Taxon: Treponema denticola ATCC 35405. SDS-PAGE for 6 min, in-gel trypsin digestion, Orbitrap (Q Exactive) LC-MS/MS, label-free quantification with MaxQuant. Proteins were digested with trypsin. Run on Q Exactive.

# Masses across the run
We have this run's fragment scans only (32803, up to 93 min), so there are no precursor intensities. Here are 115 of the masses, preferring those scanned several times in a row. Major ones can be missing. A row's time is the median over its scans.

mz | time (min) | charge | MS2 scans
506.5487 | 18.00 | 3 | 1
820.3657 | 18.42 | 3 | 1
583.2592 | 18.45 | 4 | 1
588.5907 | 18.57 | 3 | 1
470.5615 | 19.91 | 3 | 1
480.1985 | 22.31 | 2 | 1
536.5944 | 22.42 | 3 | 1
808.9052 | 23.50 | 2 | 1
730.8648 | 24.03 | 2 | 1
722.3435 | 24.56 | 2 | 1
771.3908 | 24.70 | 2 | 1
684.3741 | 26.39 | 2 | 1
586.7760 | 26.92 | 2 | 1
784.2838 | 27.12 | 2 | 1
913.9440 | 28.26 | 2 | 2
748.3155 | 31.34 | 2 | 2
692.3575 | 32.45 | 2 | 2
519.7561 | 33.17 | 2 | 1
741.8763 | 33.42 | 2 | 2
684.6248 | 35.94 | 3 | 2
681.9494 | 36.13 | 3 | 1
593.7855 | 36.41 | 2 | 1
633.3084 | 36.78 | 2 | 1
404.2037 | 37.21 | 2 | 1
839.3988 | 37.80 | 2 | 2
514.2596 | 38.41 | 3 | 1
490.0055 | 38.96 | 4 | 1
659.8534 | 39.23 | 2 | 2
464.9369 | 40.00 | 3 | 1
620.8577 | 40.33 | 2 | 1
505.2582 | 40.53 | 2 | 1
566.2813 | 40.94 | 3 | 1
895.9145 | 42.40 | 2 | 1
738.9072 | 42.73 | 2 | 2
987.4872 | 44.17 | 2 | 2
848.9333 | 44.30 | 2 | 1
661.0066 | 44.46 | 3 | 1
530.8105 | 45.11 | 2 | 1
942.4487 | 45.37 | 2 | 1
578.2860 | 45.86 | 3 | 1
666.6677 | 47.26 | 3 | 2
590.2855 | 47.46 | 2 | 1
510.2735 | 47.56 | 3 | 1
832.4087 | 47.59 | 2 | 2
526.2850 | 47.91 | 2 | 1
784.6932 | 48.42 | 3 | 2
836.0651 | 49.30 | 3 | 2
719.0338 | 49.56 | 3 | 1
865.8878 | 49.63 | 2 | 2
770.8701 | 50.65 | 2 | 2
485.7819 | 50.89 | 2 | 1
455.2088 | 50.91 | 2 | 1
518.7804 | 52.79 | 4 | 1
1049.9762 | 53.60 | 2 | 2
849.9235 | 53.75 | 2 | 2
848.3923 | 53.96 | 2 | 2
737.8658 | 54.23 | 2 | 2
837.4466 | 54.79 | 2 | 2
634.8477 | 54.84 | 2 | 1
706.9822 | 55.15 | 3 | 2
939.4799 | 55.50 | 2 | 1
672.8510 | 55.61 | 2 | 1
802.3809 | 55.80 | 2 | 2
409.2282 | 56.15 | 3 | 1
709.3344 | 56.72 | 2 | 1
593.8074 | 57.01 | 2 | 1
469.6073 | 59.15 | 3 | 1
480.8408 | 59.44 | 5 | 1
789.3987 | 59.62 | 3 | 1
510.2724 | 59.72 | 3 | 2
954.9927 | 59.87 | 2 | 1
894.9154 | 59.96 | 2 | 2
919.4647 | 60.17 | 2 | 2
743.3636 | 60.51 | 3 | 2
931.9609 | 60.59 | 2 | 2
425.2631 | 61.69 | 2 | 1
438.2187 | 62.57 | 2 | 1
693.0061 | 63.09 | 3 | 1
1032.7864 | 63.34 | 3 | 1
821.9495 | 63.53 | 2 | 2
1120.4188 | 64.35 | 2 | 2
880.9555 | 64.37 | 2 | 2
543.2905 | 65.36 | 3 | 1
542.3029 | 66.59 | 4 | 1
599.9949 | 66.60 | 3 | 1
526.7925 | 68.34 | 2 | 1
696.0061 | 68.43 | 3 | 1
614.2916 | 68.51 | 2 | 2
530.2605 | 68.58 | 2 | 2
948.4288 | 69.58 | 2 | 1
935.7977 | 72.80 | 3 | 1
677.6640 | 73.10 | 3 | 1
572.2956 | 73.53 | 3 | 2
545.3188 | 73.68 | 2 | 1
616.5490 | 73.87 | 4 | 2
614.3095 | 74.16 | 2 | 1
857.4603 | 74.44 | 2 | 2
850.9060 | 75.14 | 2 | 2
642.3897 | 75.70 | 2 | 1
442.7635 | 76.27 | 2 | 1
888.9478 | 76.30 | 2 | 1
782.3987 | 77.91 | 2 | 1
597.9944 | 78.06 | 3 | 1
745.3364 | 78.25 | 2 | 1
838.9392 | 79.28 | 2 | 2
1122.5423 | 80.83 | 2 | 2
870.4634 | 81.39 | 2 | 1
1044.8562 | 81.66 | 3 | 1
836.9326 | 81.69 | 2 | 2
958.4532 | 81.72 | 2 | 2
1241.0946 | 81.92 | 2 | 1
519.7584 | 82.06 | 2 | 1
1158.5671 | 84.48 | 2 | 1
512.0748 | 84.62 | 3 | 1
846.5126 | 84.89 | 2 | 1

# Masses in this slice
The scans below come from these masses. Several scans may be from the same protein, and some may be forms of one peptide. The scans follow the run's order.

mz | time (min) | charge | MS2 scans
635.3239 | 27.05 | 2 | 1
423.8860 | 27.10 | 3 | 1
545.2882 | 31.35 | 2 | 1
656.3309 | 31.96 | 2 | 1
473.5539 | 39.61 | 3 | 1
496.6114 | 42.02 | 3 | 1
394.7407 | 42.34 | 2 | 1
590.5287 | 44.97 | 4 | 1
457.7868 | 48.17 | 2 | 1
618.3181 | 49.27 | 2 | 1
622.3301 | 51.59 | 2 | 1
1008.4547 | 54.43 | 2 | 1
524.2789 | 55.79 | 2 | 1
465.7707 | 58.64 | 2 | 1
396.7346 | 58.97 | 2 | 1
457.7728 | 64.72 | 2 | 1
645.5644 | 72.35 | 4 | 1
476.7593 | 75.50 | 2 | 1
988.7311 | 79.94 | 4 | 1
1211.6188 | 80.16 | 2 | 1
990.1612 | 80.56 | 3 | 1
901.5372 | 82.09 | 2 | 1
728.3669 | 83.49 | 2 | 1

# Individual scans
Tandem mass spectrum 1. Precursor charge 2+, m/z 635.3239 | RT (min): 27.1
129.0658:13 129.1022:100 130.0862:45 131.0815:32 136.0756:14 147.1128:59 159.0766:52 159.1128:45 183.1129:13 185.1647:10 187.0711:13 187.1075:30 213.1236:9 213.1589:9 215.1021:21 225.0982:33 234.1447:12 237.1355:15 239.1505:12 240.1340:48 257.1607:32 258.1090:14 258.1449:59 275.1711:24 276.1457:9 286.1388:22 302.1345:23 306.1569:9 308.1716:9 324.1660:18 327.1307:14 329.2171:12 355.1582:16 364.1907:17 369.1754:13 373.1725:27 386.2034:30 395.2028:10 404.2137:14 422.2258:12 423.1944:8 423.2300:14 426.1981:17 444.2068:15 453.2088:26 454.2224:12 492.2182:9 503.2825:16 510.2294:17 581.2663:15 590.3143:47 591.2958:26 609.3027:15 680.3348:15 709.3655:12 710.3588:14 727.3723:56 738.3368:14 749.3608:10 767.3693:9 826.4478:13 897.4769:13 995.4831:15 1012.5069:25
Call: ASVDAVHSVEQK (confidence 0.99)
Source protein: Citrate lyase, beta subunit (citE, Q73M77)
Peak labels:
129.0658 13 n/a
129.1022 100 y1-H2O
130.0862 45 y1-NH3
131.0815 32 a2
136.0756 14 n/a
147.1128 59 y1
159.0766 52 b2
159.1128 45 int(SV-CO)
183.1129 13 n/a
185.1647 10 n/a
187.0711 13 int(DA)
187.1075 30 int(SV)
213.1236 9 n/a
213.1589 9 n/a
215.1021 21 int(VD)
225.0982 33 int(HS)
234.1447 12 n/a
237.1355 15 int(VH)
239.1505 12 n/a
240.1340 48 b3-H2O
257.1607 32 y2-H2O
258.1090 14 int(EQ)
258.1449 59 b3
275.1711 24 y2
276.1457 9 n/a
286.1388 22 int(VDA)
302.1345 23 int(SVD)
306.1569 9 int(VHS-H2O)
308.1716 9 int(AVH)
324.1660 18 int(VHS)
327.1307 14 n/a
329.2171 12 n/a
355.1582 16 b4-H2O
364.1907 17 y6++
369.1754 13 n/a
373.1725 27 b4
386.2034 30 y3-H2O
395.2028 10 int(AVHS)
404.2137 14 y3
422.2258 12 n/a
423.1944 8 n/a
423.2300 14 n/a
426.1981 17 b5-H2O
444.2068 15 b5
453.2088 26 int(HSVE)
454.2224 12 n/a
492.2182 9 n/a
503.2825 16 y4
510.2294 17 n/a
581.2663 15 n/a
590.3143 47 y5
591.2958 26 y11-NH3++
609.3027 15 n/a
680.3348 15 b7
709.3655 12 y6-H2O
710.3588 14 n/a
727.3723 56 y6
738.3368 14 n/a
749.3608 10 b8-H2O
767.3693 9 b8
826.4478 13 y7
897.4769 13 y8
995.4831 15 b10
1012.5069 25 y9

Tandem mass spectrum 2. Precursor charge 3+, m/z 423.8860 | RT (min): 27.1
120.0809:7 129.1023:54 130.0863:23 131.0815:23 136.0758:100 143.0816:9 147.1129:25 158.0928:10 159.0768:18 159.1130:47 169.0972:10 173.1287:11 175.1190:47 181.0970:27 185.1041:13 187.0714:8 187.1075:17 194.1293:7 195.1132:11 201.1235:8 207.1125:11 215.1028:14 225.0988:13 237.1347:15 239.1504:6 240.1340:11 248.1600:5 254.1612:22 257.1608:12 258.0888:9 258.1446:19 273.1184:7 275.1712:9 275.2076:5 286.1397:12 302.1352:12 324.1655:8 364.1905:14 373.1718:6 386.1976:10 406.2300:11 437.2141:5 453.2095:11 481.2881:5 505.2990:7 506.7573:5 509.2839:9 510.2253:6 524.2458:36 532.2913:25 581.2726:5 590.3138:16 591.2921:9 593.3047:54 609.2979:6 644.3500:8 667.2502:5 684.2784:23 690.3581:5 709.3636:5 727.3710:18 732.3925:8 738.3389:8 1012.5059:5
Same neutral mass as scan 1, in a different charge state and at about the same time. Recurring here: that scan's b3, b4, y1, y2, y5, y6, y6++ and y9.
Call: ASVDAVHSVEQK (confidence 0.99)
Source protein: Citrate lyase, beta subunit (citE, Q73M77)
Peak labels:
120.0809 7 n/a
129.1023 54 y1-H2O
130.0863 23 y1-NH3
131.0815 23 a2
136.0758 100 n/a
143.0816 9 n/a
147.1129 25 y1
158.0928 10 n/a
159.0768 18 b2
159.1130 47 n/a
169.0972 10 n/a
173.1287 11 n/a
175.1190 47 n/a
181.0970 27 n/a
185.1041 13 n/a
187.0714 8 n/a
187.1075 17 n/a
194.1293 7 n/a
195.1132 11 n/a
201.1235 8 n/a
207.1125 11 n/a
215.1028 14 n/a
225.0988 13 n/a
237.1347 15 n/a
239.1504 6 n/a
240.1340 11 b3-H2O
248.1600 5 n/a
254.1612 22 n/a
257.1608 12 y2-H2O
258.0888 9 n/a
258.1446 19 b3
273.1184 7 n/a
275.1712 9 y2
275.2076 5 n/a
286.1397 12 int(VDA)
302.1352 12 int(SVD)
324.1655 8 int(VHS)
364.1905 14 y6++
373.1718 6 b4
386.1976 10 n/a
406.2300 11 n/a
437.2141 5 n/a
453.2095 11 int(HSVE)
481.2881 5 n/a
505.2990 7 n/a
506.7573 5 y9++
509.2839 9 n/a
510.2253 6 n/a
524.2458 36 n/a
532.2913 25 n/a
581.2726 5 n/a
590.3138 16 y5
591.2921 9 y11-NH3++
593.3047 54 n/a
609.2979 6 n/a
644.3500 8 n/a
667.2502 5 n/a
684.2784 23 n/a
690.3581 5 n/a
709.3636 5 y6-H2O
727.3710 18 y6
732.3925 8 n/a
738.3389 8 n/a
1012.5059 5 y9

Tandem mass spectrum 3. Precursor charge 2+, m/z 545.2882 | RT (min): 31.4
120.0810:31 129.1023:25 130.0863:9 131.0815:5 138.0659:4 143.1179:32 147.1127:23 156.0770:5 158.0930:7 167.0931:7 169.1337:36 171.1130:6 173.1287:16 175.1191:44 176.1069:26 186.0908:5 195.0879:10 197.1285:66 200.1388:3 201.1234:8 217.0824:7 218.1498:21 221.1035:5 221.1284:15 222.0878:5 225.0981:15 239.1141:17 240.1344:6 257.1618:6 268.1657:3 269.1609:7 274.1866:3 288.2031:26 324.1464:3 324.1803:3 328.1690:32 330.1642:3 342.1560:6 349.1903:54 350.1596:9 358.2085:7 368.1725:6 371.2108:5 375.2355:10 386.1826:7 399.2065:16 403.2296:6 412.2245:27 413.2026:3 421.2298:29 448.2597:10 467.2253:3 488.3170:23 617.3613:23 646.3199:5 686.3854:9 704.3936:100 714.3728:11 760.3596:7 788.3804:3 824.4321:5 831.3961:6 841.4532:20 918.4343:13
Call: FTHSEITVR (confidence 0.99)
Source protein: Citrate lyase, beta subunit (citE, Q73M77)
Peak labels:
120.0810 31 immonium F
129.1023 25 n/a
130.0863 9 n/a
131.0815 5 n/a
138.0659 4 n/a
143.1179 32 n/a
147.1127 23 n/a
156.0770 5 n/a
158.0930 7 y1-NH3
167.0931 7 n/a
169.1337 36 n/a
171.1130 6 n/a
173.1287 16 n/a
175.1191 44 y1
176.1069 26 n/a
186.0908 5 n/a
195.0879 10 n/a
197.1285 66 n/a
200.1388 3 n/a
201.1234 8 n/a
217.0824 7 n/a
218.1498 21 n/a
221.1035 5 n/a
221.1284 15 a2
222.0878 5 n/a
225.0981 15 n/a
239.1141 17 n/a
240.1344 6 n/a
257.1618 6 y2-NH3
268.1657 3 n/a
269.1609 7 n/a
274.1866 3 y2
288.2031 26 n/a
324.1464 3 n/a
324.1803 3 n/a
328.1690 32 n/a
330.1642 3 int(SEI)
342.1560 6 n/a
349.1903 54 n/a
350.1596 9 n/a
358.2085 7 y3-NH3
368.1725 6 b3-H2O
371.2108 5 n/a
375.2355 10 y3
386.1826 7 b3
399.2065 16 n/a
403.2296 6 n/a
412.2245 27 y7-H2O++
413.2026 3 n/a
421.2298 29 y7++
448.2597 10 n/a
467.2253 3 int(HSEI)
488.3170 23 y4
617.3613 23 y5
646.3199 5 n/a
686.3854 9 y6-H2O
704.3936 100 y6
714.3728 11 n/a
760.3596 7 n/a
788.3804 3 n/a
824.4321 5 y7-NH3
831.3961 6 n/a
841.4532 20 y7
918.4343 13 n/a

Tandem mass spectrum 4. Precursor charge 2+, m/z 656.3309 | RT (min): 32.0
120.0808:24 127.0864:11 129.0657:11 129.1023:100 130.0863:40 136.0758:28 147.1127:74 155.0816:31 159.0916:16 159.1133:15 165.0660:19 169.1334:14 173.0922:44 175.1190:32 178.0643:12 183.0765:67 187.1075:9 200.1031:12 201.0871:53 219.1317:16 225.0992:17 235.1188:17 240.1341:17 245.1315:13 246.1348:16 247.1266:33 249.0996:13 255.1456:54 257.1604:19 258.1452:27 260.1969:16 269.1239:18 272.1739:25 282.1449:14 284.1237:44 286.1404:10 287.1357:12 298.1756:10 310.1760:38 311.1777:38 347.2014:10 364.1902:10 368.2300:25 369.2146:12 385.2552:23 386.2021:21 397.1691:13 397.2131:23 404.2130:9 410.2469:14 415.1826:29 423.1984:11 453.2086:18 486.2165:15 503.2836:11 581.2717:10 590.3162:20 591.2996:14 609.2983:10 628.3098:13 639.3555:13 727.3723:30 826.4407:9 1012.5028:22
Relative to scan 2, the neutral mass is about 42.01 Da heavier. Recurring here: scan 2's y1, y5, y6, y6++ and y9. Shifted by that mass: that scan's b2 to 201.0871, b4 to 415.1826.
Call: (ac)-ASVDAVHSVEQK (confidence 0.85)
Source protein: Citrate lyase, beta subunit (citE, Q73M77)
Peak labels:
120.0808 24 n/a
127.0864 11 n/a
129.0657 11 n/a
129.1023 100 y1-H2O
130.0863 40 y1-NH3
136.0758 28 n/a
147.1127 74 y1
155.0816 31 n/a
159.0916 16 n/a
159.1133 15 n/a
165.0660 19 n/a
169.1334 14 n/a
173.0922 44 a2
175.1190 32 n/a
178.0643 12 n/a
183.0765 67 b2-H2O
187.1075 9 n/a
200.1031 12 n/a
201.0871 53 b2
219.1317 16 n/a
225.0992 17 n/a
235.1188 17 n/a
240.1341 17 n/a
245.1315 13 n/a
246.1348 16 n/a
247.1266 33 n/a
249.0996 13 n/a
255.1456 54 n/a
257.1604 19 y2-H2O
258.1452 27 y2-NH3
260.1969 16 n/a
269.1239 18 n/a
272.1739 25 n/a
282.1449 14 b3-H2O
284.1237 44 n/a
286.1404 10 int(VDA)
287.1357 12 n/a
298.1756 10 n/a
310.1760 38 n/a
311.1777 38 n/a
347.2014 10 n/a
364.1902 10 y6++
368.2300 25 n/a
369.2146 12 n/a
385.2552 23 n/a
386.2021 21 y3-H2O
397.1691 13 b4-H2O
397.2131 23 n/a
404.2130 9 y3
410.2469 14 n/a
415.1826 29 b4
423.1984 11 int(DAVH)
453.2086 18 int(HSVE)
486.2165 15 b5
503.2836 11 y4
581.2717 10 n/a
590.3162 20 y5
591.2996 14 n/a
609.2983 10 n/a
628.3098 13 n/a
639.3555 13 n/a
727.3723 30 y6
826.4407 9 y7
1012.5028 22 y9

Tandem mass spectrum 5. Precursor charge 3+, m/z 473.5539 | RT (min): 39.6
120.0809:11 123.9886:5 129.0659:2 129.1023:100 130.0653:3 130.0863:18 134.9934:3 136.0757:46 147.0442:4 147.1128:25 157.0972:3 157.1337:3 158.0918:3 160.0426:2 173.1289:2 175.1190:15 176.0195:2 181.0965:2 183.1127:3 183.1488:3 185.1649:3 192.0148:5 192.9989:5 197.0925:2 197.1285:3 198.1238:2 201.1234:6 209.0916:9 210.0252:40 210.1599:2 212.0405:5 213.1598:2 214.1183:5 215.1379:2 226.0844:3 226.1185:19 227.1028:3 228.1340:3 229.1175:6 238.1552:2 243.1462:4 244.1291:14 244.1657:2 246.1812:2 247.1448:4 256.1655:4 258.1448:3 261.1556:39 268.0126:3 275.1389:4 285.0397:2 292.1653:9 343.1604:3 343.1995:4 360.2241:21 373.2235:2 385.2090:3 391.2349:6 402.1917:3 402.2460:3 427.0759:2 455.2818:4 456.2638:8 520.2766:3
Call: no peptide assigned

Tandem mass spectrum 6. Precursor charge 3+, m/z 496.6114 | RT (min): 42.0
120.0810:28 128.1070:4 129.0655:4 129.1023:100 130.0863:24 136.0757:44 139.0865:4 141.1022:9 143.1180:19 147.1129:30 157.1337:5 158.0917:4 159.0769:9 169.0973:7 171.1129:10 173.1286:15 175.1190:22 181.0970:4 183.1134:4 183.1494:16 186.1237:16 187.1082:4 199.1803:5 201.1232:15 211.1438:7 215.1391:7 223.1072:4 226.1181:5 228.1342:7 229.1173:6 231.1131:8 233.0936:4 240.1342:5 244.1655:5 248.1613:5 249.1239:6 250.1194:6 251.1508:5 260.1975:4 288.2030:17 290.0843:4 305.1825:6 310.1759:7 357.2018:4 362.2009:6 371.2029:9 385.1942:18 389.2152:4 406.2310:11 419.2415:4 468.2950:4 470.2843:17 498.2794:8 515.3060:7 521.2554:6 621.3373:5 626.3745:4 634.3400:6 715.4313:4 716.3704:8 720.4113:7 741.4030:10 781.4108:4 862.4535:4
Call: RNNLKDIIDTGTK (confidence 0.99)
Source protein: Diadenylate cyclase (dacA, Q73LF5)
Peak labels:
120.0810 28 n/a
128.1070 4 n/a
129.0655 4 n/a
129.1023 100 y1-H2O
130.0863 24 y1-NH3
136.0757 44 n/a
139.0865 4 n/a
141.1022 9 n/a
143.1180 19 n/a
147.1129 30 y1
157.1337 5 n/a
158.0917 4 n/a
159.0769 9 n/a
169.0973 7 n/a
171.1129 10 n/a
173.1286 15 n/a
175.1190 22 n/a
181.0970 4 n/a
183.1134 4 n/a
183.1494 16 n/a
186.1237 16 n/a
187.1082 4 n/a
199.1803 5 n/a
201.1232 15 n/a
211.1438 7 n/a
215.1391 7 n/a
223.1072 4 n/a
226.1181 5 n/a
228.1342 7 n/a
229.1173 6 n/a
231.1131 8 n/a
233.0936 4 n/a
240.1342 5 n/a
244.1655 5 n/a
248.1613 5 y2
249.1239 6 n/a
250.1194 6 n/a
251.1508 5 n/a
260.1975 4 n/a
288.2030 17 n/a
290.0843 4 n/a
305.1825 6 y3
310.1759 7 n/a
357.2018 4 a3
362.2009 6 b6-H2O++
371.2029 9 b6++
385.1942 18 b3
389.2152 4 n/a
406.2310 11 y4
419.2415 4 n/a
468.2950 4 n/a
470.2843 17 a4
498.2794 8 b4
515.3060 7 n/a
521.2554 6 y5
621.3373 5 n/a
626.3745 4 b5
634.3400 6 y6
715.4313 4 n/a
716.3704 8 n/a
720.4113 7 n/a
741.4030 10 b6
781.4108 4 n/a
862.4535 4 y8

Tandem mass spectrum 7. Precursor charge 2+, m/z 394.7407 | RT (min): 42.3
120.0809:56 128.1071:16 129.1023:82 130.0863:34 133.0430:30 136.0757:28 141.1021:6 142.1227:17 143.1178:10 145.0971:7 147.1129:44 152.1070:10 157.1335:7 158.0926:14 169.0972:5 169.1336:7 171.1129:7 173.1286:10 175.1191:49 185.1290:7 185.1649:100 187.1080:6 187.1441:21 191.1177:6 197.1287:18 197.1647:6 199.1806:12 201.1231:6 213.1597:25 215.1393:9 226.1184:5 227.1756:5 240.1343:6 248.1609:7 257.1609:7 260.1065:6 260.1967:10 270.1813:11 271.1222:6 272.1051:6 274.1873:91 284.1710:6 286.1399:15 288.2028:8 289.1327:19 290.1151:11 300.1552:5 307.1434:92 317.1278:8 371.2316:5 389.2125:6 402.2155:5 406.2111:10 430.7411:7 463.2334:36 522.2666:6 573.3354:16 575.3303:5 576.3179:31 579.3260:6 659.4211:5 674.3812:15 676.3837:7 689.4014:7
Call: VLLGVC(cam)K (confidence 0.99)
Source protein: SsrA-binding protein (smpB, Q73MP4)
Peak labels:
120.0809 56 n/a
128.1071 16 n/a
129.1023 82 y1-H2O
130.0863 34 y1-NH3
133.0430 30 immonium C(cam)
136.0757 28 n/a
141.1021 6 n/a
142.1227 17 n/a
143.1178 10 n/a
145.0971 7 n/a
147.1129 44 y1
152.1070 10 n/a
157.1335 7 n/a
158.0926 14 n/a
169.0972 5 n/a
169.1336 7 n/a
171.1129 7 n/a
173.1286 10 n/a
175.1191 49 n/a
185.1290 7 n/a
185.1649 100 a2
187.1080 6 n/a
187.1441 21 n/a
191.1177 6 n/a
197.1287 18 n/a
197.1647 6 n/a
199.1806 12 n/a
201.1231 6 n/a
213.1597 25 b2
215.1393 9 n/a
226.1184 5 n/a
227.1756 5 n/a
240.1343 6 n/a
248.1609 7 n/a
257.1609 7 n/a
260.1065 6 n/a
260.1967 10 n/a
270.1813 11 int(LGV)
271.1222 6 n/a
272.1051 6 n/a
274.1873 91 n/a
284.1710 6 n/a
286.1399 15 n/a
288.2028 8 n/a
289.1327 19 y2-H2O
290.1151 11 y2-NH3
300.1552 5 n/a
307.1434 92 y2
317.1278 8 int(GVC(cam))
371.2316 5 n/a
389.2125 6 n/a
402.2155 5 n/a
406.2111 10 y3
430.7411 7 n/a
463.2334 36 y4
522.2666 6 n/a
573.3354 16 n/a
575.3303 5 n/a
576.3179 31 y5
579.3260 6 n/a
659.4211 5 n/a
674.3812 15 n/a
676.3837 7 n/a
689.4014 7 y6

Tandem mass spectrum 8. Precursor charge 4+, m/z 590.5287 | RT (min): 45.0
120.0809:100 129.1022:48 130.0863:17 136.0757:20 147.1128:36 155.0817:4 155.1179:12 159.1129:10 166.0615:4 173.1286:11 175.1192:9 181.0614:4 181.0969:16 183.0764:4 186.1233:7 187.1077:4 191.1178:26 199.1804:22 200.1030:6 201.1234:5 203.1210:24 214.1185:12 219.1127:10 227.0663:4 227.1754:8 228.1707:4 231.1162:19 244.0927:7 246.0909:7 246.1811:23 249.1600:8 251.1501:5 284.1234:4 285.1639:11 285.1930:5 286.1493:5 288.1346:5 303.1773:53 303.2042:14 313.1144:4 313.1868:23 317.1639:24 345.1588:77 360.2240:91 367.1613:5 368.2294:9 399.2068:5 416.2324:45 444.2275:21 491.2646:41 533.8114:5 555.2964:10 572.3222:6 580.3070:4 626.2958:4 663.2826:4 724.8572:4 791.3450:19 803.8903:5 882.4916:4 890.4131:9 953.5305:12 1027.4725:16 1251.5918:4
Call: no reliable match

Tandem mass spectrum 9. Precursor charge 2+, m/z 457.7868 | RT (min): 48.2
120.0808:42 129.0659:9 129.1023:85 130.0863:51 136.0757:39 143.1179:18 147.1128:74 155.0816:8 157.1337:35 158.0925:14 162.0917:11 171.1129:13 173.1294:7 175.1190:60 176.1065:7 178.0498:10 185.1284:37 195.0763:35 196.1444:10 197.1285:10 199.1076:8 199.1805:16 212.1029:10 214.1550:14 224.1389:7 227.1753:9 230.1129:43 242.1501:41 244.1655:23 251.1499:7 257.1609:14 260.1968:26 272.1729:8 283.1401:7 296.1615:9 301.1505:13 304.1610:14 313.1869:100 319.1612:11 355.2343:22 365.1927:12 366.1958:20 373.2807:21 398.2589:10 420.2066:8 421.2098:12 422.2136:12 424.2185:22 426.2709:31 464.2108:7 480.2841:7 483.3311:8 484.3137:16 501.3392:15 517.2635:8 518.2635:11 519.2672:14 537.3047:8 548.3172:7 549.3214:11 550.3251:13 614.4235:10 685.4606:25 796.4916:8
Call: TQAIQLIK (confidence 0.99)
Source protein: Diadenylate cyclase (dacA, Q73LF5)
Peak labels:
120.0808 42 n/a
129.0659 9 n/a
129.1023 85 y1-H2O
130.0863 51 y1-NH3
136.0757 39 n/a
143.1179 18 n/a
147.1128 74 y1
155.0816 8 n/a
157.1337 35 n/a
158.0925 14 n/a
162.0917 11 n/a
171.1129 13 n/a
173.1294 7 n/a
175.1190 60 n/a
176.1065 7 n/a
178.0498 10 n/a
185.1284 37 n/a
195.0763 35 n/a
196.1444 10 n/a
197.1285 10 n/a
199.1076 8 n/a
199.1805 16 n/a
212.1029 10 b2-H2O
214.1550 14 n/a
224.1389 7 n/a
227.1753 9 n/a
230.1129 43 b2
242.1501 41 n/a
244.1655 23 n/a
251.1499 7 n/a
257.1609 14 n/a
260.1968 26 y2
272.1729 8 n/a
283.1401 7 b3-H2O
296.1615 9 n/a
301.1505 13 b3
304.1610 14 n/a
313.1869 100 int(QAI)
319.1612 11 n/a
355.2343 22 int(IQL)
365.1927 12 n/a
366.1958 20 n/a
373.2807 21 y3
398.2589 10 n/a
420.2066 8 n/a
421.2098 12 n/a
422.2136 12 n/a
424.2185 22 n/a
426.2709 31 int(AIQL)
464.2108 7 n/a
480.2841 7 n/a
483.3311 8 y4-H2O
484.3137 16 y4-NH3
501.3392 15 y4
517.2635 8 n/a
518.2635 11 n/a
519.2672 14 n/a
537.3047 8 n/a
548.3172 7 n/a
549.3214 11 n/a
550.3251 13 n/a
614.4235 10 y5
685.4606 25 y6
796.4916 8 y7-NH3

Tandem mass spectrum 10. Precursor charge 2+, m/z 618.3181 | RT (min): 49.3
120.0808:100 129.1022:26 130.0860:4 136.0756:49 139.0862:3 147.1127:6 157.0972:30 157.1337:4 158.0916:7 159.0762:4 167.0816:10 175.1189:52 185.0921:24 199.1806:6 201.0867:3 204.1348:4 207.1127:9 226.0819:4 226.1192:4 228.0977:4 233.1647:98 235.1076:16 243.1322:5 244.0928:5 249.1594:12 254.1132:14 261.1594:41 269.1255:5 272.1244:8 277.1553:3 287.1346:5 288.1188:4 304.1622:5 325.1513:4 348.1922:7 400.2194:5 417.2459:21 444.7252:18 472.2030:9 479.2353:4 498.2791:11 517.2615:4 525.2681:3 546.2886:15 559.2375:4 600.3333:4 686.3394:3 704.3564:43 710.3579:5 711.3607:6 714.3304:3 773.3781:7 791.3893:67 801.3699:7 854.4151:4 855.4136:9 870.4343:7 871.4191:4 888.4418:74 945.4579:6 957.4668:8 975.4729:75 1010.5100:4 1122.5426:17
Call: IFSPSSAEIER (confidence 0.99)
Source protein: Citrate lyase, beta subunit (citE, Q73M77)
Peak labels:
120.0808 100 immonium F
129.1022 26 n/a
130.0860 4 n/a
136.0756 49 n/a
139.0862 3 n/a
147.1127 6 n/a
157.0972 30 int(SP-CO)
157.1337 4 n/a
158.0916 7 y1-NH3
159.0762 4 int(SA)
167.0816 10 int(SP-H2O)
175.1189 52 y1
185.0921 24 int(SP)
199.1806 6 n/a
201.0867 3 int(AE)
204.1348 4 n/a
207.1127 9 int(FS-CO)
226.0819 4 n/a
226.1192 4 n/a
228.0977 4 n/a
233.1647 98 a2
235.1076 16 int(FS)
243.1322 5 int(EI)
244.0928 5 n/a
249.1594 12 n/a
254.1132 14 int(SPS-H2O)
261.1594 41 b2
269.1255 5 n/a
272.1244 8 int(SPS)
277.1553 3 n/a
287.1346 5 y2-NH3
288.1188 4 int(SAE)
304.1622 5 y2
325.1513 4 n/a
348.1922 7 b3
400.2194 5 y3-NH3
417.2459 21 y3
444.7252 18 y8++
472.2030 9 int(PSSAE)
479.2353 4 y9-H2O++
498.2791 11 n/a
517.2615 4 n/a
525.2681 3 n/a
546.2886 15 y4
559.2375 4 n/a
600.3333 4 n/a
686.3394 3 n/a
704.3564 43 y6
710.3579 5 n/a
711.3607 6 n/a
714.3304 3 n/a
773.3781 7 y7-H2O
791.3893 67 y7
801.3699 7 b8-H2O
854.4151 4 n/a
855.4136 9 n/a
870.4343 7 y8-H2O
871.4191 4 y8-NH3
888.4418 74 y8
945.4579 6 n/a
957.4668 8 y9-H2O
975.4729 75 y9
1010.5100 4 n/a
1122.5426 17 y10

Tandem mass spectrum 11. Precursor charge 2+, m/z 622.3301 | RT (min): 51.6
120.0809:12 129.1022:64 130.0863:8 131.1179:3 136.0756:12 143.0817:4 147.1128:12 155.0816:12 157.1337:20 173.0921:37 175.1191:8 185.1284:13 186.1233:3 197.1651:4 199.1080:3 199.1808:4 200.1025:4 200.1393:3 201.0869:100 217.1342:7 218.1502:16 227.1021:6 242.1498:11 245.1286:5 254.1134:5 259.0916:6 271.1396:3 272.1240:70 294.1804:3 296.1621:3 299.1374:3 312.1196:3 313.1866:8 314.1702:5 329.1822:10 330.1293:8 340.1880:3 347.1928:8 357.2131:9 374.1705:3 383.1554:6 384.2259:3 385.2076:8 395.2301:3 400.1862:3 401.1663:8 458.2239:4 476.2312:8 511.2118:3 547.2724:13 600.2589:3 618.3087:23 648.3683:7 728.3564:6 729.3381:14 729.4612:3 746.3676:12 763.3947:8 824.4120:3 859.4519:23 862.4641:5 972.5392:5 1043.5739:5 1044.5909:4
Call: AEAILQAAEEAK (confidence 0.99)
Source protein: Citrate lyase, beta subunit (citE, Q73M77)
Peak labels:
120.0809 12 n/a
129.1022 64 y1-H2O
130.0863 8 y1-NH3
131.1179 3 n/a
136.0756 12 n/a
143.0817 4 int(AA)
147.1128 12 y1
155.0816 12 n/a
157.1337 20 int(AI-CO)
173.0921 37 a2
175.1191 8 n/a
185.1284 13 int(AI)
186.1233 3 n/a
197.1651 4 n/a
199.1080 3 n/a
199.1808 4 n/a
200.1025 4 int(QA)
200.1393 3 y2-H2O
201.0869 100 b2
217.1342 7 n/a
218.1502 16 y2
227.1021 6 n/a
242.1498 11 int(LQ)
245.1286 5 n/a
254.1134 5 b3-H2O
259.0916 6 int(EE)
271.1396 3 int(QAA)
272.1240 70 b3
294.1804 3 n/a
296.1621 3 int(EAI-H2O)
299.1374 3 n/a
312.1196 3 int(AEE-H2O)
313.1866 8 int(LQA)
314.1702 5 int(EAI)
329.1822 10 y3-H2O
330.1293 8 int(AEE)
340.1880 3 n/a
347.1928 8 y3
357.2131 9 a4
374.1705 3 n/a
383.1554 6 n/a
384.2259 3 int(LQAA)
385.2076 8 b4
395.2301 3 n/a
400.1862 3 n/a
401.1663 8 int(AAEE)
458.2239 4 y4-H2O
476.2312 8 y4
511.2118 3 n/a
547.2724 13 y5
600.2589 3 n/a
618.3087 23 y6
648.3683 7 n/a
728.3564 6 y7-H2O
729.3381 14 y7-NH3
729.4612 3 n/a
746.3676 12 y7
763.3947 8 n/a
824.4120 3 n/a
859.4519 23 y8
862.4641 5 n/a
972.5392 5 y9
1043.5739 5 y10
1044.5909 4 n/a

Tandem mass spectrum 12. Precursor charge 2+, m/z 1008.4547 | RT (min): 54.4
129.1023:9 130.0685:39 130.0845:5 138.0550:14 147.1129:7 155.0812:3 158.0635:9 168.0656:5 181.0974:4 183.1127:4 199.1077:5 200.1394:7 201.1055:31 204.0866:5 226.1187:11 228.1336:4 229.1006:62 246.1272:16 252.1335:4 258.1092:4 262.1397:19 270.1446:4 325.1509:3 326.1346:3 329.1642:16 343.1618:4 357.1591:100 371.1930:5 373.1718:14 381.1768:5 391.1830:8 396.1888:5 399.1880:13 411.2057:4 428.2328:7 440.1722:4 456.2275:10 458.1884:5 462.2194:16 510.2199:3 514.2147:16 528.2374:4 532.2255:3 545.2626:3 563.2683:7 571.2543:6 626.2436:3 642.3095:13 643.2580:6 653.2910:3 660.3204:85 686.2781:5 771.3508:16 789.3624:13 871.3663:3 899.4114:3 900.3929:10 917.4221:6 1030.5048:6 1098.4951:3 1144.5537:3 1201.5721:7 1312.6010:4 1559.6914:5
Call: none found

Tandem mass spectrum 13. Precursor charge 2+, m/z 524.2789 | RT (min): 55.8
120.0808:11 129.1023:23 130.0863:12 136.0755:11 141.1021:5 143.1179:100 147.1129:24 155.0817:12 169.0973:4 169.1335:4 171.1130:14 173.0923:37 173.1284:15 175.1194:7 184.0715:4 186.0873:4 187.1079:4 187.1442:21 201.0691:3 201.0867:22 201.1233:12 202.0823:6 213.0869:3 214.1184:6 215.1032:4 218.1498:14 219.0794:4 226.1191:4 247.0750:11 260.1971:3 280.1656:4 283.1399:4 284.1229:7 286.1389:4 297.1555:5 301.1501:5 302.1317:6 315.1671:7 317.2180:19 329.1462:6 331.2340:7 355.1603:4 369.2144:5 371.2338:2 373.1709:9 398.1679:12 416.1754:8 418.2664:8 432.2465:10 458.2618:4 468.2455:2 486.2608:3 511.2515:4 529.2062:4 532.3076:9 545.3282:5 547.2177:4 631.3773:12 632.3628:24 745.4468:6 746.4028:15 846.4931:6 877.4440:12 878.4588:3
Call: GIMDVNSIAK (confidence 0.99)
Source protein: Citrate lyase, beta subunit (citE, Q73M77)
Peak labels:
120.0808 11 n/a
129.1023 23 y1-H2O
130.0863 12 y1-NH3
136.0755 11 n/a
141.1021 5 n/a
143.1179 100 a2
147.1129 24 y1
155.0817 12 n/a
169.0973 4 n/a
169.1335 4 n/a
171.1130 14 b2
173.0923 37 n/a
173.1284 15 n/a
175.1194 7 n/a
184.0715 4 n/a
186.0873 4 n/a
187.1079 4 n/a
187.1442 21 n/a
201.0691 3 n/a
201.0867 22 n/a
201.1233 12 y2-NH3
202.0823 6 n/a
213.0869 3 n/a
214.1184 6 n/a
215.1032 4 n/a
218.1498 14 y2
219.0794 4 n/a
226.1191 4 n/a
247.0750 11 n/a
260.1971 3 n/a
280.1656 4 n/a
283.1399 4 int(VNS-H2O)
284.1229 7 n/a
286.1389 4 n/a
297.1555 5 int(NSI-H2O)
301.1501 5 int(VNS)
302.1317 6 n/a
315.1671 7 int(NSI)
317.2180 19 n/a
329.1462 6 int(DVN)
331.2340 7 y3
355.1603 4 n/a
369.2144 5 n/a
371.2338 2 n/a
373.1709 9 n/a
398.1679 12 n/a
416.1754 8 int(DVNS)
418.2664 8 y4
432.2465 10 n/a
458.2618 4 n/a
468.2455 2 n/a
486.2608 3 n/a
511.2515 4 n/a
529.2062 4 n/a
532.3076 9 y5
545.3282 5 n/a
547.2177 4 n/a
631.3773 12 y6
632.3628 24 n/a
745.4468 6 n/a
746.4028 15 y7
846.4931 6 n/a
877.4440 12 y8
878.4588 3 n/a

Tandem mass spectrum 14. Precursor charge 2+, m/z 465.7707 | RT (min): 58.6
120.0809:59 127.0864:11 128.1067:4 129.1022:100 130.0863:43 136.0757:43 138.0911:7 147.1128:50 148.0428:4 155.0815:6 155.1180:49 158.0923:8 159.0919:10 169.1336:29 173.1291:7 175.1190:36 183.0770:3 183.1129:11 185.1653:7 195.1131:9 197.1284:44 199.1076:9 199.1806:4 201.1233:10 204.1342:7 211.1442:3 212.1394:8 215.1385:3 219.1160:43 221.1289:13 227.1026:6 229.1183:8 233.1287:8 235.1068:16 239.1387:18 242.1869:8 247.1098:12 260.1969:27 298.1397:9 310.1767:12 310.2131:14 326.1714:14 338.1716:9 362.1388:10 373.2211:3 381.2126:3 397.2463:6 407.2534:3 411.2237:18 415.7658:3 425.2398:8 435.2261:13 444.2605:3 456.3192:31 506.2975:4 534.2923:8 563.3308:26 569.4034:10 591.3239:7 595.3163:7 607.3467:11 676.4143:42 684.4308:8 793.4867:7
Call: M(ox)VDLPVIK (confidence 0.99)
Source protein: Citrate lyase, beta subunit (citE, Q73M77)
Peak labels:
120.0809 59 n/a
127.0864 11 n/a
128.1067 4 n/a
129.1022 100 y1-H2O
130.0863 43 y1-NH3
136.0757 43 n/a
138.0911 7 n/a
147.1128 50 y1
148.0428 4 n/a
155.0815 6 n/a
155.1180 49 n/a
158.0923 8 n/a
159.0919 10 n/a
169.1336 29 n/a
173.1291 7 n/a
175.1190 36 n/a
183.0770 3 n/a
183.1129 11 b2-CH4SO
185.1653 7 n/a
195.1131 9 n/a
197.1284 44 n/a
199.1076 9 n/a
199.1806 4 n/a
201.1233 10 n/a
204.1342 7 n/a
211.1442 3 n/a
212.1394 8 n/a
215.1385 3 n/a
219.1160 43 a2
221.1289 13 n/a
227.1026 6 n/a
229.1183 8 n/a
233.1287 8 n/a
235.1068 16 n/a
239.1387 18 n/a
242.1869 8 y2-H2O
247.1098 12 b2
260.1969 27 y2
298.1397 9 b3-CH4SO
310.1767 12 n/a
310.2131 14 int(LPV)
326.1714 14 int(DLP)
338.1716 9 n/a
362.1388 10 b3
373.2211 3 n/a
381.2126 3 n/a
397.2463 6 n/a
407.2534 3 n/a
411.2237 18 b4-CH4SO
415.7658 3 n/a
425.2398 8 int(VDLP)
435.2261 13 n/a
444.2605 3 n/a
456.3192 31 y4
506.2975 4 n/a
534.2923 8 n/a
563.3308 26 n/a
569.4034 10 y5
591.3239 7 n/a
595.3163 7 n/a
607.3467 11 b6-CH4SO
676.4143 42 n/a
684.4308 8 y6
793.4867 7 n/a

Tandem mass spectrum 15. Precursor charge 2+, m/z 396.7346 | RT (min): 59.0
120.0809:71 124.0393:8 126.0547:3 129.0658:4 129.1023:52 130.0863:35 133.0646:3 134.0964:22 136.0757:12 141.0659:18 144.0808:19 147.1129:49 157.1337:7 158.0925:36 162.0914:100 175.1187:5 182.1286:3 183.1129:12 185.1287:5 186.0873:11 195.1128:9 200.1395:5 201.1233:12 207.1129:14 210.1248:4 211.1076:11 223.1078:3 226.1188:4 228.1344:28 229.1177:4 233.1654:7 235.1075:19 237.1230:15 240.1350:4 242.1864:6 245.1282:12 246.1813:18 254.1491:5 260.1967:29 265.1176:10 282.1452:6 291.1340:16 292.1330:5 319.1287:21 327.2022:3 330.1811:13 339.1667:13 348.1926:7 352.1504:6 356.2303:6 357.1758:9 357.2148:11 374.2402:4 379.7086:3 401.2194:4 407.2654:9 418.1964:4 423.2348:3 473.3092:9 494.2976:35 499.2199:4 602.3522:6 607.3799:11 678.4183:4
Call: NALSFLK (confidence 0.99)
Source protein: Citrate lyase, beta subunit (citE, Q73M77)
Peak labels:
120.0809 71 immonium F
124.0393 8 n/a
126.0547 3 n/a
129.0658 4 n/a
129.1023 52 y1-H2O
130.0863 35 y1-NH3
133.0646 3 n/a
134.0964 22 n/a
136.0757 12 n/a
141.0659 18 n/a
144.0808 19 n/a
147.1129 49 y1
157.1337 7 n/a
158.0925 36 a2
162.0914 100 n/a
175.1187 5 n/a
182.1286 3 n/a
183.1129 12 n/a
185.1287 5 n/a
186.0873 11 b2
195.1128 9 n/a
200.1395 5 n/a
201.1233 12 n/a
207.1129 14 n/a
210.1248 4 n/a
211.1076 11 n/a
223.1078 3 n/a
226.1188 4 n/a
228.1344 28 n/a
229.1177 4 n/a
233.1654 7 n/a
235.1075 19 n/a
237.1230 15 n/a
240.1350 4 n/a
242.1864 6 y2-H2O
245.1282 12 n/a
246.1813 18 n/a
254.1491 5 n/a
260.1967 29 y2
265.1176 10 n/a
282.1452 6 b3-NH3
291.1340 16 n/a
292.1330 5 n/a
319.1287 21 n/a
327.2022 3 n/a
330.1811 13 int(LSF-H2O)
339.1667 13 n/a
348.1926 7 int(LSF)
352.1504 6 n/a
356.2303 6 n/a
357.1758 9 n/a
357.2148 11 n/a
374.2402 4 n/a
379.7086 3 n/a
401.2194 4 n/a
407.2654 9 y3
418.1964 4 n/a
423.2348 3 n/a
473.3092 9 n/a
494.2976 35 y4
499.2199 4 n/a
602.3522 6 n/a
607.3799 11 y5
678.4183 4 y6

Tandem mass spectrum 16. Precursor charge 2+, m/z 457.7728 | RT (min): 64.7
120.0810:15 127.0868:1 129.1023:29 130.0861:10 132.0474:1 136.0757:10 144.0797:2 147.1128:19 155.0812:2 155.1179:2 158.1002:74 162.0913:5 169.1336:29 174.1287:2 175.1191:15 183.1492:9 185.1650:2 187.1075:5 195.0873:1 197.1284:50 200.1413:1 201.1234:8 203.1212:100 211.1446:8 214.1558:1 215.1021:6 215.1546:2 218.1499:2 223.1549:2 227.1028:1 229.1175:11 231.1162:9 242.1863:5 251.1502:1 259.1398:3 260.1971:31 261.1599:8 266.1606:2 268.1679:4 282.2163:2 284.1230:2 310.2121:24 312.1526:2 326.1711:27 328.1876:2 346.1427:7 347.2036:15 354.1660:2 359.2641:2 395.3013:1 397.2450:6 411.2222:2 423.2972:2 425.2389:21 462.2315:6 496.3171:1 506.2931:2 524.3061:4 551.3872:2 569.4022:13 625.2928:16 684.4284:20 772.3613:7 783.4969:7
Compared with scan 14, the neutral mass is about 16.00 Da lighter. Shared peaks include that scan's y1, y2, y5 and y6. Moved by the same mass: that scan's b2 to 231.1162, b3 to 346.1427.
Call: MVDLPVIK (confidence 0.99)
Source protein: Citrate lyase, beta subunit (citE, Q73M77)
Peak labels:
120.0810 15 n/a
127.0868 1 n/a
129.1023 29 y1-H2O
130.0861 10 y1-NH3
132.0474 1 n/a
136.0757 10 n/a
144.0797 2 n/a
147.1128 19 y1
155.0812 2 n/a
155.1179 2 n/a
158.1002 74 n/a
162.0913 5 n/a
169.1336 29 n/a
174.1287 2 n/a
175.1191 15 n/a
183.1492 9 n/a
185.1650 2 n/a
187.1075 5 n/a
195.0873 1 n/a
197.1284 50 n/a
200.1413 1 n/a
201.1234 8 n/a
203.1212 100 a2
211.1446 8 n/a
214.1558 1 n/a
215.1021 6 n/a
215.1546 2 n/a
218.1499 2 n/a
223.1549 2 n/a
227.1028 1 n/a
229.1175 11 n/a
231.1162 9 b2
242.1863 5 y2-H2O
251.1502 1 n/a
259.1398 3 n/a
260.1971 31 y2
261.1599 8 n/a
266.1606 2 n/a
268.1679 4 n/a
282.2163 2 n/a
284.1230 2 n/a
310.2121 24 int(LPV)
312.1526 2 n/a
326.1711 27 int(DLP)
328.1876 2 int(VDL)
346.1427 7 b3
347.2036 15 n/a
354.1660 2 n/a
359.2641 2 y3
395.3013 1 n/a
397.2450 6 n/a
411.2222 2 n/a
423.2972 2 int(LPVI)
425.2389 21 int(VDLP)
462.2315 6 n/a
496.3171 1 n/a
506.2931 2 n/a
524.3061 4 n/a
551.3872 2 n/a
569.4022 13 y5
625.2928 16 n/a
684.4284 20 y6
772.3613 7 n/a
783.4969 7 y7

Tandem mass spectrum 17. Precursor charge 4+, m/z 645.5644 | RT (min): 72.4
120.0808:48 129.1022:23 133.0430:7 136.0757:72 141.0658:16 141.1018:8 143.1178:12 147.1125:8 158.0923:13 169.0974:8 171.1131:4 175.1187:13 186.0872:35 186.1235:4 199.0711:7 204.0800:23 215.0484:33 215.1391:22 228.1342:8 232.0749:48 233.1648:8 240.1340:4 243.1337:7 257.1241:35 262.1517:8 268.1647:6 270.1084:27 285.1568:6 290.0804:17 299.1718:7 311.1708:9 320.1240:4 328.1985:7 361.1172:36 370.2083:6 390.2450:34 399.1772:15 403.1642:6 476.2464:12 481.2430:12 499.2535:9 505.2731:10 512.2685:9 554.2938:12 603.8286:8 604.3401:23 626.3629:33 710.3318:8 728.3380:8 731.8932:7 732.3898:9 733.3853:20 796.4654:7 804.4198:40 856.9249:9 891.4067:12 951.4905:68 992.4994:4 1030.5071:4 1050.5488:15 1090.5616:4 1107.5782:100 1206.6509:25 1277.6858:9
Call: NFHISEYIYSSVFNHDPERPK (confidence 0.90)
Source protein: SsrA-binding protein (smpB, Q73MP4)
Peak labels:
120.0808 48 immonium F
129.1022 23 y1-H2O
133.0430 7 n/a
136.0757 72 immonium Y
141.0658 16 n/a
141.1018 8 n/a
143.1178 12 n/a
147.1125 8 y1
158.0923 13 n/a
169.0974 8 n/a
171.1131 4 n/a
175.1187 13 n/a
186.0872 35 n/a
186.1235 4 n/a
199.0711 7 n/a
204.0800 23 n/a
215.0484 33 n/a
215.1391 22 n/a
228.1342 8 n/a
232.0749 48 n/a
233.1648 8 n/a
240.1340 4 n/a
243.1337 7 n/a
257.1241 35 n/a
262.1517 8 n/a
268.1647 6 n/a
270.1084 27 n/a
285.1568 6 n/a
290.0804 17 n/a
299.1718 7 n/a
311.1708 9 n/a
320.1240 4 n/a
328.1985 7 n/a
361.1172 36 n/a
370.2083 6 n/a
390.2450 34 n/a
399.1772 15 b3
403.1642 6 n/a
476.2464 12 n/a
481.2430 12 n/a
499.2535 9 n/a
505.2731 10 n/a
512.2685 9 b4
554.2938 12 n/a
603.8286 8 n/a
604.3401 23 n/a
626.3629 33 y5
710.3318 8 b6-H2O
728.3380 8 b6
731.8932 7 n/a
732.3898 9 n/a
733.3853 20 n/a
796.4654 7 n/a
804.4198 40 n/a
856.9249 9 n/a
891.4067 12 b7
951.4905 68 n/a
992.4994 4 y8
1030.5071 4 n/a
1050.5488 15 n/a
1090.5616 4 n/a
1107.5782 100 n/a
1206.6509 25 n/a
1277.6858 9 n/a

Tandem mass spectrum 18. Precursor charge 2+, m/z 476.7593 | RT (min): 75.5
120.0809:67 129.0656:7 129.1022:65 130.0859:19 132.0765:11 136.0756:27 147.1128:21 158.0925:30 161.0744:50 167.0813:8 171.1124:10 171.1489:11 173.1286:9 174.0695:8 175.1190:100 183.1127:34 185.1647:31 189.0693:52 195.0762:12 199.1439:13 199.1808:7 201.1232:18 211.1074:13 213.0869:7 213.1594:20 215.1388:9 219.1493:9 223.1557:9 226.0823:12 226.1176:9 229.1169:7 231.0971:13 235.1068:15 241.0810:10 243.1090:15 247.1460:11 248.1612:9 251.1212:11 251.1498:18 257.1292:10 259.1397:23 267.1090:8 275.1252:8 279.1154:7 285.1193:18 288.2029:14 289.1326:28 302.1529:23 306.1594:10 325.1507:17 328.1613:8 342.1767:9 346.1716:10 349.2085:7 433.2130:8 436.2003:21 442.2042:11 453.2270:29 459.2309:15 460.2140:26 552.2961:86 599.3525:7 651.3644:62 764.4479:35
Call: GMLVVFMR (confidence 0.99)
Source protein: Diadenylate cyclase (dacA, Q73LF5)
Peak labels:
120.0809 67 immonium F
129.0656 7 n/a
129.1022 65 n/a
130.0859 19 n/a
132.0765 11 n/a
136.0756 27 n/a
147.1128 21 n/a
158.0925 30 y1-NH3
161.0744 50 a2
167.0813 8 n/a
171.1124 10 n/a
171.1489 11 int(VV-CO)
173.1286 9 n/a
174.0695 8 n/a
175.1190 100 y1
183.1127 34 n/a
185.1647 31 int(LV-CO)
189.0693 52 b2
195.0762 12 n/a
199.1439 13 int(VV)
199.1808 7 n/a
201.1232 18 n/a
211.1074 13 n/a
213.0869 7 n/a
213.1594 20 int(LV)
215.1388 9 n/a
219.1493 9 int(VF-CO)
223.1557 9 n/a
226.0823 12 n/a
226.1176 9 n/a
229.1169 7 n/a
231.0971 13 n/a
235.1068 15 n/a
241.0810 10 n/a
243.1090 15 n/a
247.1460 11 int(VF)
248.1612 9 n/a
251.1212 11 int(FM-CO)
251.1498 18 n/a
257.1292 10 n/a
259.1397 23 n/a
267.1090 8 n/a
275.1252 8 n/a
279.1154 7 int(FM)
285.1193 18 n/a
288.2029 14 n/a
289.1326 28 y2-NH3
302.1529 23 b3
306.1594 10 y2
325.1507 17 n/a
328.1613 8 n/a
342.1767 9 n/a
346.1716 10 n/a
349.2085 7 n/a
433.2130 8 n/a
436.2003 21 y3-NH3
442.2042 11 n/a
453.2270 29 y3
459.2309 15 n/a
460.2140 26 n/a
552.2961 86 y4
599.3525 7 n/a
651.3644 62 y5
764.4479 35 y6

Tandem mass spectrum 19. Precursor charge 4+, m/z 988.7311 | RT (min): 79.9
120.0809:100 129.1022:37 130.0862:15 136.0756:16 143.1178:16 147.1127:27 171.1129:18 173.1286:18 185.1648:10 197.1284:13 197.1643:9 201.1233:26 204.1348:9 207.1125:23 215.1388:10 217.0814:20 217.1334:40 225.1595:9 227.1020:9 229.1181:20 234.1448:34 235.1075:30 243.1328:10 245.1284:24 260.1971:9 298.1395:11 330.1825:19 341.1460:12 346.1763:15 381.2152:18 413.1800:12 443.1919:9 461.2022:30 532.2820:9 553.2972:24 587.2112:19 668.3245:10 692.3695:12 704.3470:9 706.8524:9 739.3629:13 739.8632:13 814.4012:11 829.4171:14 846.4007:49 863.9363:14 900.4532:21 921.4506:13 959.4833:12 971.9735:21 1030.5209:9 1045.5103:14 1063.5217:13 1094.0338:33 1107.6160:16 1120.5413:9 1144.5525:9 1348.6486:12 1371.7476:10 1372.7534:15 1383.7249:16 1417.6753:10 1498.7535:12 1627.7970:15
Call: FSLTTAAHAYGLDSLDTPFTDVEDFEGLRLDTAFSK picked at isotope +1 (confidence 0.99)
Source protein: Citrate lyase, beta subunit (citE, Q73M77)
Peak labels:
120.0809 100 immonium F
129.1022 37 y1-H2O
130.0862 15 y1-NH3
136.0756 16 immonium Y
143.1178 16 int(GL-CO)
147.1127 27 y1
171.1129 18 int(GL)
173.1286 18 int(SL-CO)
185.1648 10 n/a
197.1284 13 int(LT-H2O)
197.1643 9 n/a
201.1233 26 int(SL)
204.1348 9 n/a
207.1125 23 a2
215.1388 10 int(LT)
217.0814 20 int(DT)
217.1334 40 int(PF-CO)
225.1595 9 n/a
227.1020 9 n/a
229.1181 20 int(LD)
234.1448 34 y2
235.1075 30 b2
243.1328 10 n/a
245.1284 24 int(PF)
260.1971 9 n/a
298.1395 11 n/a
330.1825 19 b3-H2O
341.1460 12 n/a
346.1763 15 int(TPF)
381.2152 18 y3
413.1800 12 n/a
443.1919 9 n/a
461.2022 30 int(DTPF)
532.2820 9 b5-H2O
553.2972 24 y5
587.2112 19 n/a
668.3245 10 y6
692.3695 12 n/a
704.3470 9 n/a
706.8524 9 n/a
739.3629 13 n/a
739.8632 13 n/a
814.4012 11 y14++
829.4171 14 b8
846.4007 49 n/a
863.9363 14 y15++
900.4532 21 b9
921.4506 13 y16++
959.4833 12 n/a
971.9735 21 y17++
1030.5209 9 n/a
1045.5103 14 y18++
1063.5217 13 b10
1094.0338 33 y19++
1107.6160 16 y10
1120.5413 9 b11
1144.5525 9 y20++
1348.6486 12 b13
1371.7476 10 n/a
1372.7534 15 n/a
1383.7249 16 y12
1417.6753 10 b14-H2O
1498.7535 12 y13
1627.7970 15 y14

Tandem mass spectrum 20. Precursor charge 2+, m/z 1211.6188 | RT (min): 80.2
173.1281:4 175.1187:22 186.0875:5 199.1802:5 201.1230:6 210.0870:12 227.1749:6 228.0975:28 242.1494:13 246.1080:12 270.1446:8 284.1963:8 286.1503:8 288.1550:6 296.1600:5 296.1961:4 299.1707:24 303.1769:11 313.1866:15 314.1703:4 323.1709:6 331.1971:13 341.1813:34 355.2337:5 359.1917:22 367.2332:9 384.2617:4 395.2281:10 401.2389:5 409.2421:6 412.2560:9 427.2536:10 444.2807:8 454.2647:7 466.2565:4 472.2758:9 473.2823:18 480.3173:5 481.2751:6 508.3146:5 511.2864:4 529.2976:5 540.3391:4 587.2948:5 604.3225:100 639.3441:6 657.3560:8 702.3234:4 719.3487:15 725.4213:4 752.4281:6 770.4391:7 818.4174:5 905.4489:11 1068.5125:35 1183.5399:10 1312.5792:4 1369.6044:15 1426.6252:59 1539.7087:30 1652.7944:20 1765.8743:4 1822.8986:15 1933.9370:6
Call: ASSLIQGLLLGGEDYSVDMGIQR (confidence 0.99)
Source protein: Citrate lyase, beta subunit (citE, Q73M77)
Peak labels:
173.1281 4 int(SL-CO)
175.1187 22 y1
186.0875 5 int(QG)
199.1802 5 int(LI-CO)
201.1230 6 int(SL)
210.0870 12 n/a
227.1749 6 int(LI)
228.0975 28 b3-H2O
242.1494 13 int(IQ)
246.1080 12 b3
270.1446 8 int(SSL-H2O)
284.1963 8 int(GLL)
286.1503 8 y2-NH3
288.1550 6 int(SSL)
296.1600 5 n/a
296.1961 4 n/a
299.1707 24 int(IQG)
303.1769 11 y2
313.1866 15 n/a
314.1703 4 n/a
323.1709 6 n/a
331.1971 13 a4
341.1813 34 b4-H2O
355.2337 5 int(LIQ)
359.1917 22 b4
367.2332 9 n/a
384.2617 4 n/a
395.2281 10 n/a
401.2389 5 int(SSLI)
409.2421 6 n/a
412.2560 9 int(LIQG)
427.2536 10 n/a
444.2807 8 a5
454.2647 7 b5-H2O
466.2565 4 n/a
472.2758 9 b5
473.2823 18 y4
480.3173 5 n/a
481.2751 6 n/a
508.3146 5 n/a
511.2864 4 n/a
529.2976 5 n/a
540.3391 4 n/a
587.2948 5 y5-NH3
604.3225 100 y5
639.3441 6 b7-H2O
657.3560 8 b7
702.3234 4 y6-NH3
719.3487 15 y6
725.4213 4 n/a
752.4281 6 b8-H2O
770.4391 7 b8
818.4174 5 y7
905.4489 11 y8
1068.5125 35 y9
1183.5399 10 y10
1312.5792 4 y11
1369.6044 15 y12
1426.6252 59 y13
1539.7087 30 y14
1652.7944 20 y15
1765.8743 4 y16
1822.8986 15 y17
1933.9370 6 y18-NH3

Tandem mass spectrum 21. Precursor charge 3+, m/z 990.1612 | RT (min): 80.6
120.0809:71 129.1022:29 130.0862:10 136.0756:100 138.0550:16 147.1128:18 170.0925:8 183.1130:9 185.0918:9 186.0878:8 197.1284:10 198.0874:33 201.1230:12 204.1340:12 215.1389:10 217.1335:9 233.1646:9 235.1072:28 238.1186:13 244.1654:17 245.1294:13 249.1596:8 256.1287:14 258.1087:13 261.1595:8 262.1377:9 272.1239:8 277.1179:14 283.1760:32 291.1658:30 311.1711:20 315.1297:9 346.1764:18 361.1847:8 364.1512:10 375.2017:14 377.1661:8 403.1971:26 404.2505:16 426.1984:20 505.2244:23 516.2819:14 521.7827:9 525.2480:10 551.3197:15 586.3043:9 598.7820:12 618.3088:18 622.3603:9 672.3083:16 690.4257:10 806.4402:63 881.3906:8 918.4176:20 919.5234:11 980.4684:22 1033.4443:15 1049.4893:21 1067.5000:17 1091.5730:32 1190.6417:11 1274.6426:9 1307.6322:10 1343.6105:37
Call: unassigned

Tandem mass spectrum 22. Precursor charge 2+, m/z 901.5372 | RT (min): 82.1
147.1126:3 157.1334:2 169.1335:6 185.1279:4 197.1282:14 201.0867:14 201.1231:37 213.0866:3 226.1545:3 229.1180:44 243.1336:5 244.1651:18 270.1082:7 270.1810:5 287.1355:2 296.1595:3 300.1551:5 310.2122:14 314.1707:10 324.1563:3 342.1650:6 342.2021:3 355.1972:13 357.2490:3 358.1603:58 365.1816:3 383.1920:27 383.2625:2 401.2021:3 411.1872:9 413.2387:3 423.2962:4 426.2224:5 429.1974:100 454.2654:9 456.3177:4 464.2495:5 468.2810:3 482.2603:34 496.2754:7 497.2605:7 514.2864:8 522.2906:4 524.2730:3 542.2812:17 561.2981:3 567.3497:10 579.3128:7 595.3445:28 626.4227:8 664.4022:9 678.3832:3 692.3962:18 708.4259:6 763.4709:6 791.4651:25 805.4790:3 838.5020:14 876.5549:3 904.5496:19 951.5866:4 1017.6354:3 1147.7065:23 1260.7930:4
Call: DLEAIIPVLPDGIVIPK (confidence 0.99)
Source protein: Citrate lyase, beta subunit (citE, Q73M77)
Peak labels:
147.1126 3 y1
157.1334 2 int(AI-CO)
169.1335 6 int(PV-CO)
185.1279 4 int(AI)
197.1282 14 int(PV)
201.0867 14 int(EA)
201.1231 37 a2
213.0866 3 int(PD)
226.1545 3 y2-H2O
229.1180 44 b2
243.1336 5 int(LE)
244.1651 18 y2
270.1082 7 int(PDG)
270.1810 5 int(GIV)
287.1355 2 n/a
296.1595 3 int(LEA-H2O)
300.1551 5 n/a
310.2122 14 int(IPV)
314.1707 10 int(LEA)
324.1563 3 n/a
342.1650 6 n/a
342.2021 3 n/a
355.1972 13 n/a
357.2490 3 y3
358.1603 58 b3
365.1816 3 n/a
383.1920 27 int(LPDG)
383.2625 2 int(GIVI)
401.2021 3 a4
411.1872 9 b4-H2O
413.2387 3 n/a
423.2962 4 int(IIPV)
426.2224 5 n/a
429.1974 100 b4
454.2654 9 n/a
456.3177 4 y4
464.2495 5 n/a
468.2810 3 n/a
482.2603 34 int(PDGIV)
496.2754 7 n/a
497.2605 7 n/a
514.2864 8 a5
522.2906 4 int(PVLPD)
524.2730 3 b5-H2O
542.2812 17 b5
561.2981 3 n/a
567.3497 10 n/a
579.3128 7 int(PVLPDG)
595.3445 28 int(PDGIVI)
626.4227 8 y6
664.4022 9 n/a
678.3832 3 n/a
692.3962 18 n/a
708.4259 6 n/a
763.4709 6 n/a
791.4651 25 n/a
805.4790 3 n/a
838.5020 14 y8
876.5549 3 n/a
904.5496 19 n/a
951.5866 4 y9
1017.6354 3 n/a
1147.7065 23 y11
1260.7930 4 y12

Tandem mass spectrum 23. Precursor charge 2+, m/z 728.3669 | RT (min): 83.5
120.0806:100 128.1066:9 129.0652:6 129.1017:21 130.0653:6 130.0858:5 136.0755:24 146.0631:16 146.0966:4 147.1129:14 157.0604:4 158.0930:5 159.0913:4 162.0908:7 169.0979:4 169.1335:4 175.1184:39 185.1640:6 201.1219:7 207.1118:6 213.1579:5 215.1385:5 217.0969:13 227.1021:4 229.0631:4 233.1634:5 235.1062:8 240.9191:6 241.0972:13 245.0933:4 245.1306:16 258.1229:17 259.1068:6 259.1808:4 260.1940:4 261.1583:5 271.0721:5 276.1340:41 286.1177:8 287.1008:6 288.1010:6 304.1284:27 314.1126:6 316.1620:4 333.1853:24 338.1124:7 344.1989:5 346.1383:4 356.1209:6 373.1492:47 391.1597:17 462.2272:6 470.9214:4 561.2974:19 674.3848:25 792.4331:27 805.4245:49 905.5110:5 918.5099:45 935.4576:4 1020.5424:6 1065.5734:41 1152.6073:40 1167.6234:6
Call: (ac)-NFSFLMLVESAR (confidence 0.85)
Source protein: Citrate lyase, beta subunit (citE, Q73M77)
Peak labels:
120.0806 100 immonium F
128.1066 9 n/a
129.0652 6 a1
129.1017 21 n/a
130.0653 6 n/a
130.0858 5 n/a
136.0755 24 n/a
146.0631 16 n/a
146.0966 4 n/a
147.1129 14 n/a
157.0604 4 b1
158.0930 5 y1-NH3
159.0913 4 n/a
162.0908 7 n/a
169.0979 4 n/a
169.1335 4 n/a
175.1184 39 y1
185.1640 6 int(LV-CO)
201.1219 7 n/a
207.1118 6 int(FS-CO)
213.1579 5 int(LV)
215.1385 5 n/a
217.0969 13 int(FS-H2O)
227.1021 4 n/a
229.0631 4 n/a
233.1634 5 int(FL-CO)
235.1062 8 int(FS)
240.9191 6 n/a
241.0972 13 n/a
245.0933 4 n/a
245.1306 16 int(LM)
258.1229 17 n/a
259.1068 6 n/a
259.1808 4 n/a
260.1940 4 n/a
261.1583 5 int(FL)
271.0721 5 n/a
276.1340 41 a2
286.1177 8 b2-H2O
287.1008 6 b2-NH3
288.1010 6 n/a
304.1284 27 b2
314.1126 6 n/a
316.1620 4 y3-NH3
333.1853 24 y3
338.1124 7 n/a
344.1989 5 int(MLV)
346.1383 4 n/a
356.1209 6 n/a
373.1492 47 b3-H2O
391.1597 17 b3
462.2272 6 y4
470.9214 4 n/a
561.2974 19 y5
674.3848 25 y6
792.4331 27 n/a
805.4245 49 y7
905.5110 5 n/a
918.5099 45 y8
935.4576 4 n/a
1020.5424 6 n/a
1065.5734 41 y9
1152.6073 40 y10
1167.6234 6 n/a

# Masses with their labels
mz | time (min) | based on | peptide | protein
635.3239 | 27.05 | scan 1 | ASVDAVHSVEQK | citE
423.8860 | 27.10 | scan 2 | ASVDAVHSVEQK | citE
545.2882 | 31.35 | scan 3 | FTHSEITVR | citE
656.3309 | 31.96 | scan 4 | (ac)-ASVDAVHSVEQK | citE
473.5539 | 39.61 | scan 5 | unknown | -
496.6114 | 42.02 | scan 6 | RNNLKDIIDTGTK | dacA
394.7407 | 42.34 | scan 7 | VLLGVC(cam)K | smpB
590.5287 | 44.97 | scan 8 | unknown | -
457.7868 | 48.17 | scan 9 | TQAIQLIK | dacA
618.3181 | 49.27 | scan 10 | IFSPSSAEIER | citE
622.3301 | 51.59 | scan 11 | AEAILQAAEEAK | citE
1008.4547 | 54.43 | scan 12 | unknown | -
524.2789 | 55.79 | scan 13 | GIMDVNSIAK | citE
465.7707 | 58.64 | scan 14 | M(ox)VDLPVIK | citE
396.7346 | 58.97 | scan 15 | NALSFLK | citE
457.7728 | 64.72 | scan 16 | MVDLPVIK | citE
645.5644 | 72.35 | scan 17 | NFHISEYIYSSVFNHDPERPK | smpB
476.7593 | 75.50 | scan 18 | GMLVVFMR | dacA
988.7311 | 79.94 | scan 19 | FSLTTAAHAYGLDSLDTPFTDVEDFEGLRLDTAFSK picked at isotope +1 | citE
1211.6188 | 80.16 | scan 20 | ASSLIQGLLLGGEDYSVDMGIQR | citE
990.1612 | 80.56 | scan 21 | unknown | -
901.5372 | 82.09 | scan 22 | DLEAIIPVLPDGIVIPK | citE
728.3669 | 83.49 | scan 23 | (ac)-NFSFLMLVESAR | citE

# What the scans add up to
- Scans 1, 2, 3, 4, 10, 11, 13, 14, 15, 16, 19, 20, 22 and 23: 11 peptides of Citrate lyase, beta subunit (citE, Q73M77). These scans cover residues 51-66, 78-106, 119-163, 175-210, 231-253 and 266-273 of its 289 residues.
- Scans 6, 9 and 18: 3 peptides of Diadenylate cyclase (dacA, Q73LF5). These scans cover residues 38-45 and 128-148 of its 274 residues.
- Scans 7 and 17: 2 peptides of SsrA-binding protein (smpB, Q73MP4). These scans cover residues 62-82 and 119-125 of its 154 residues.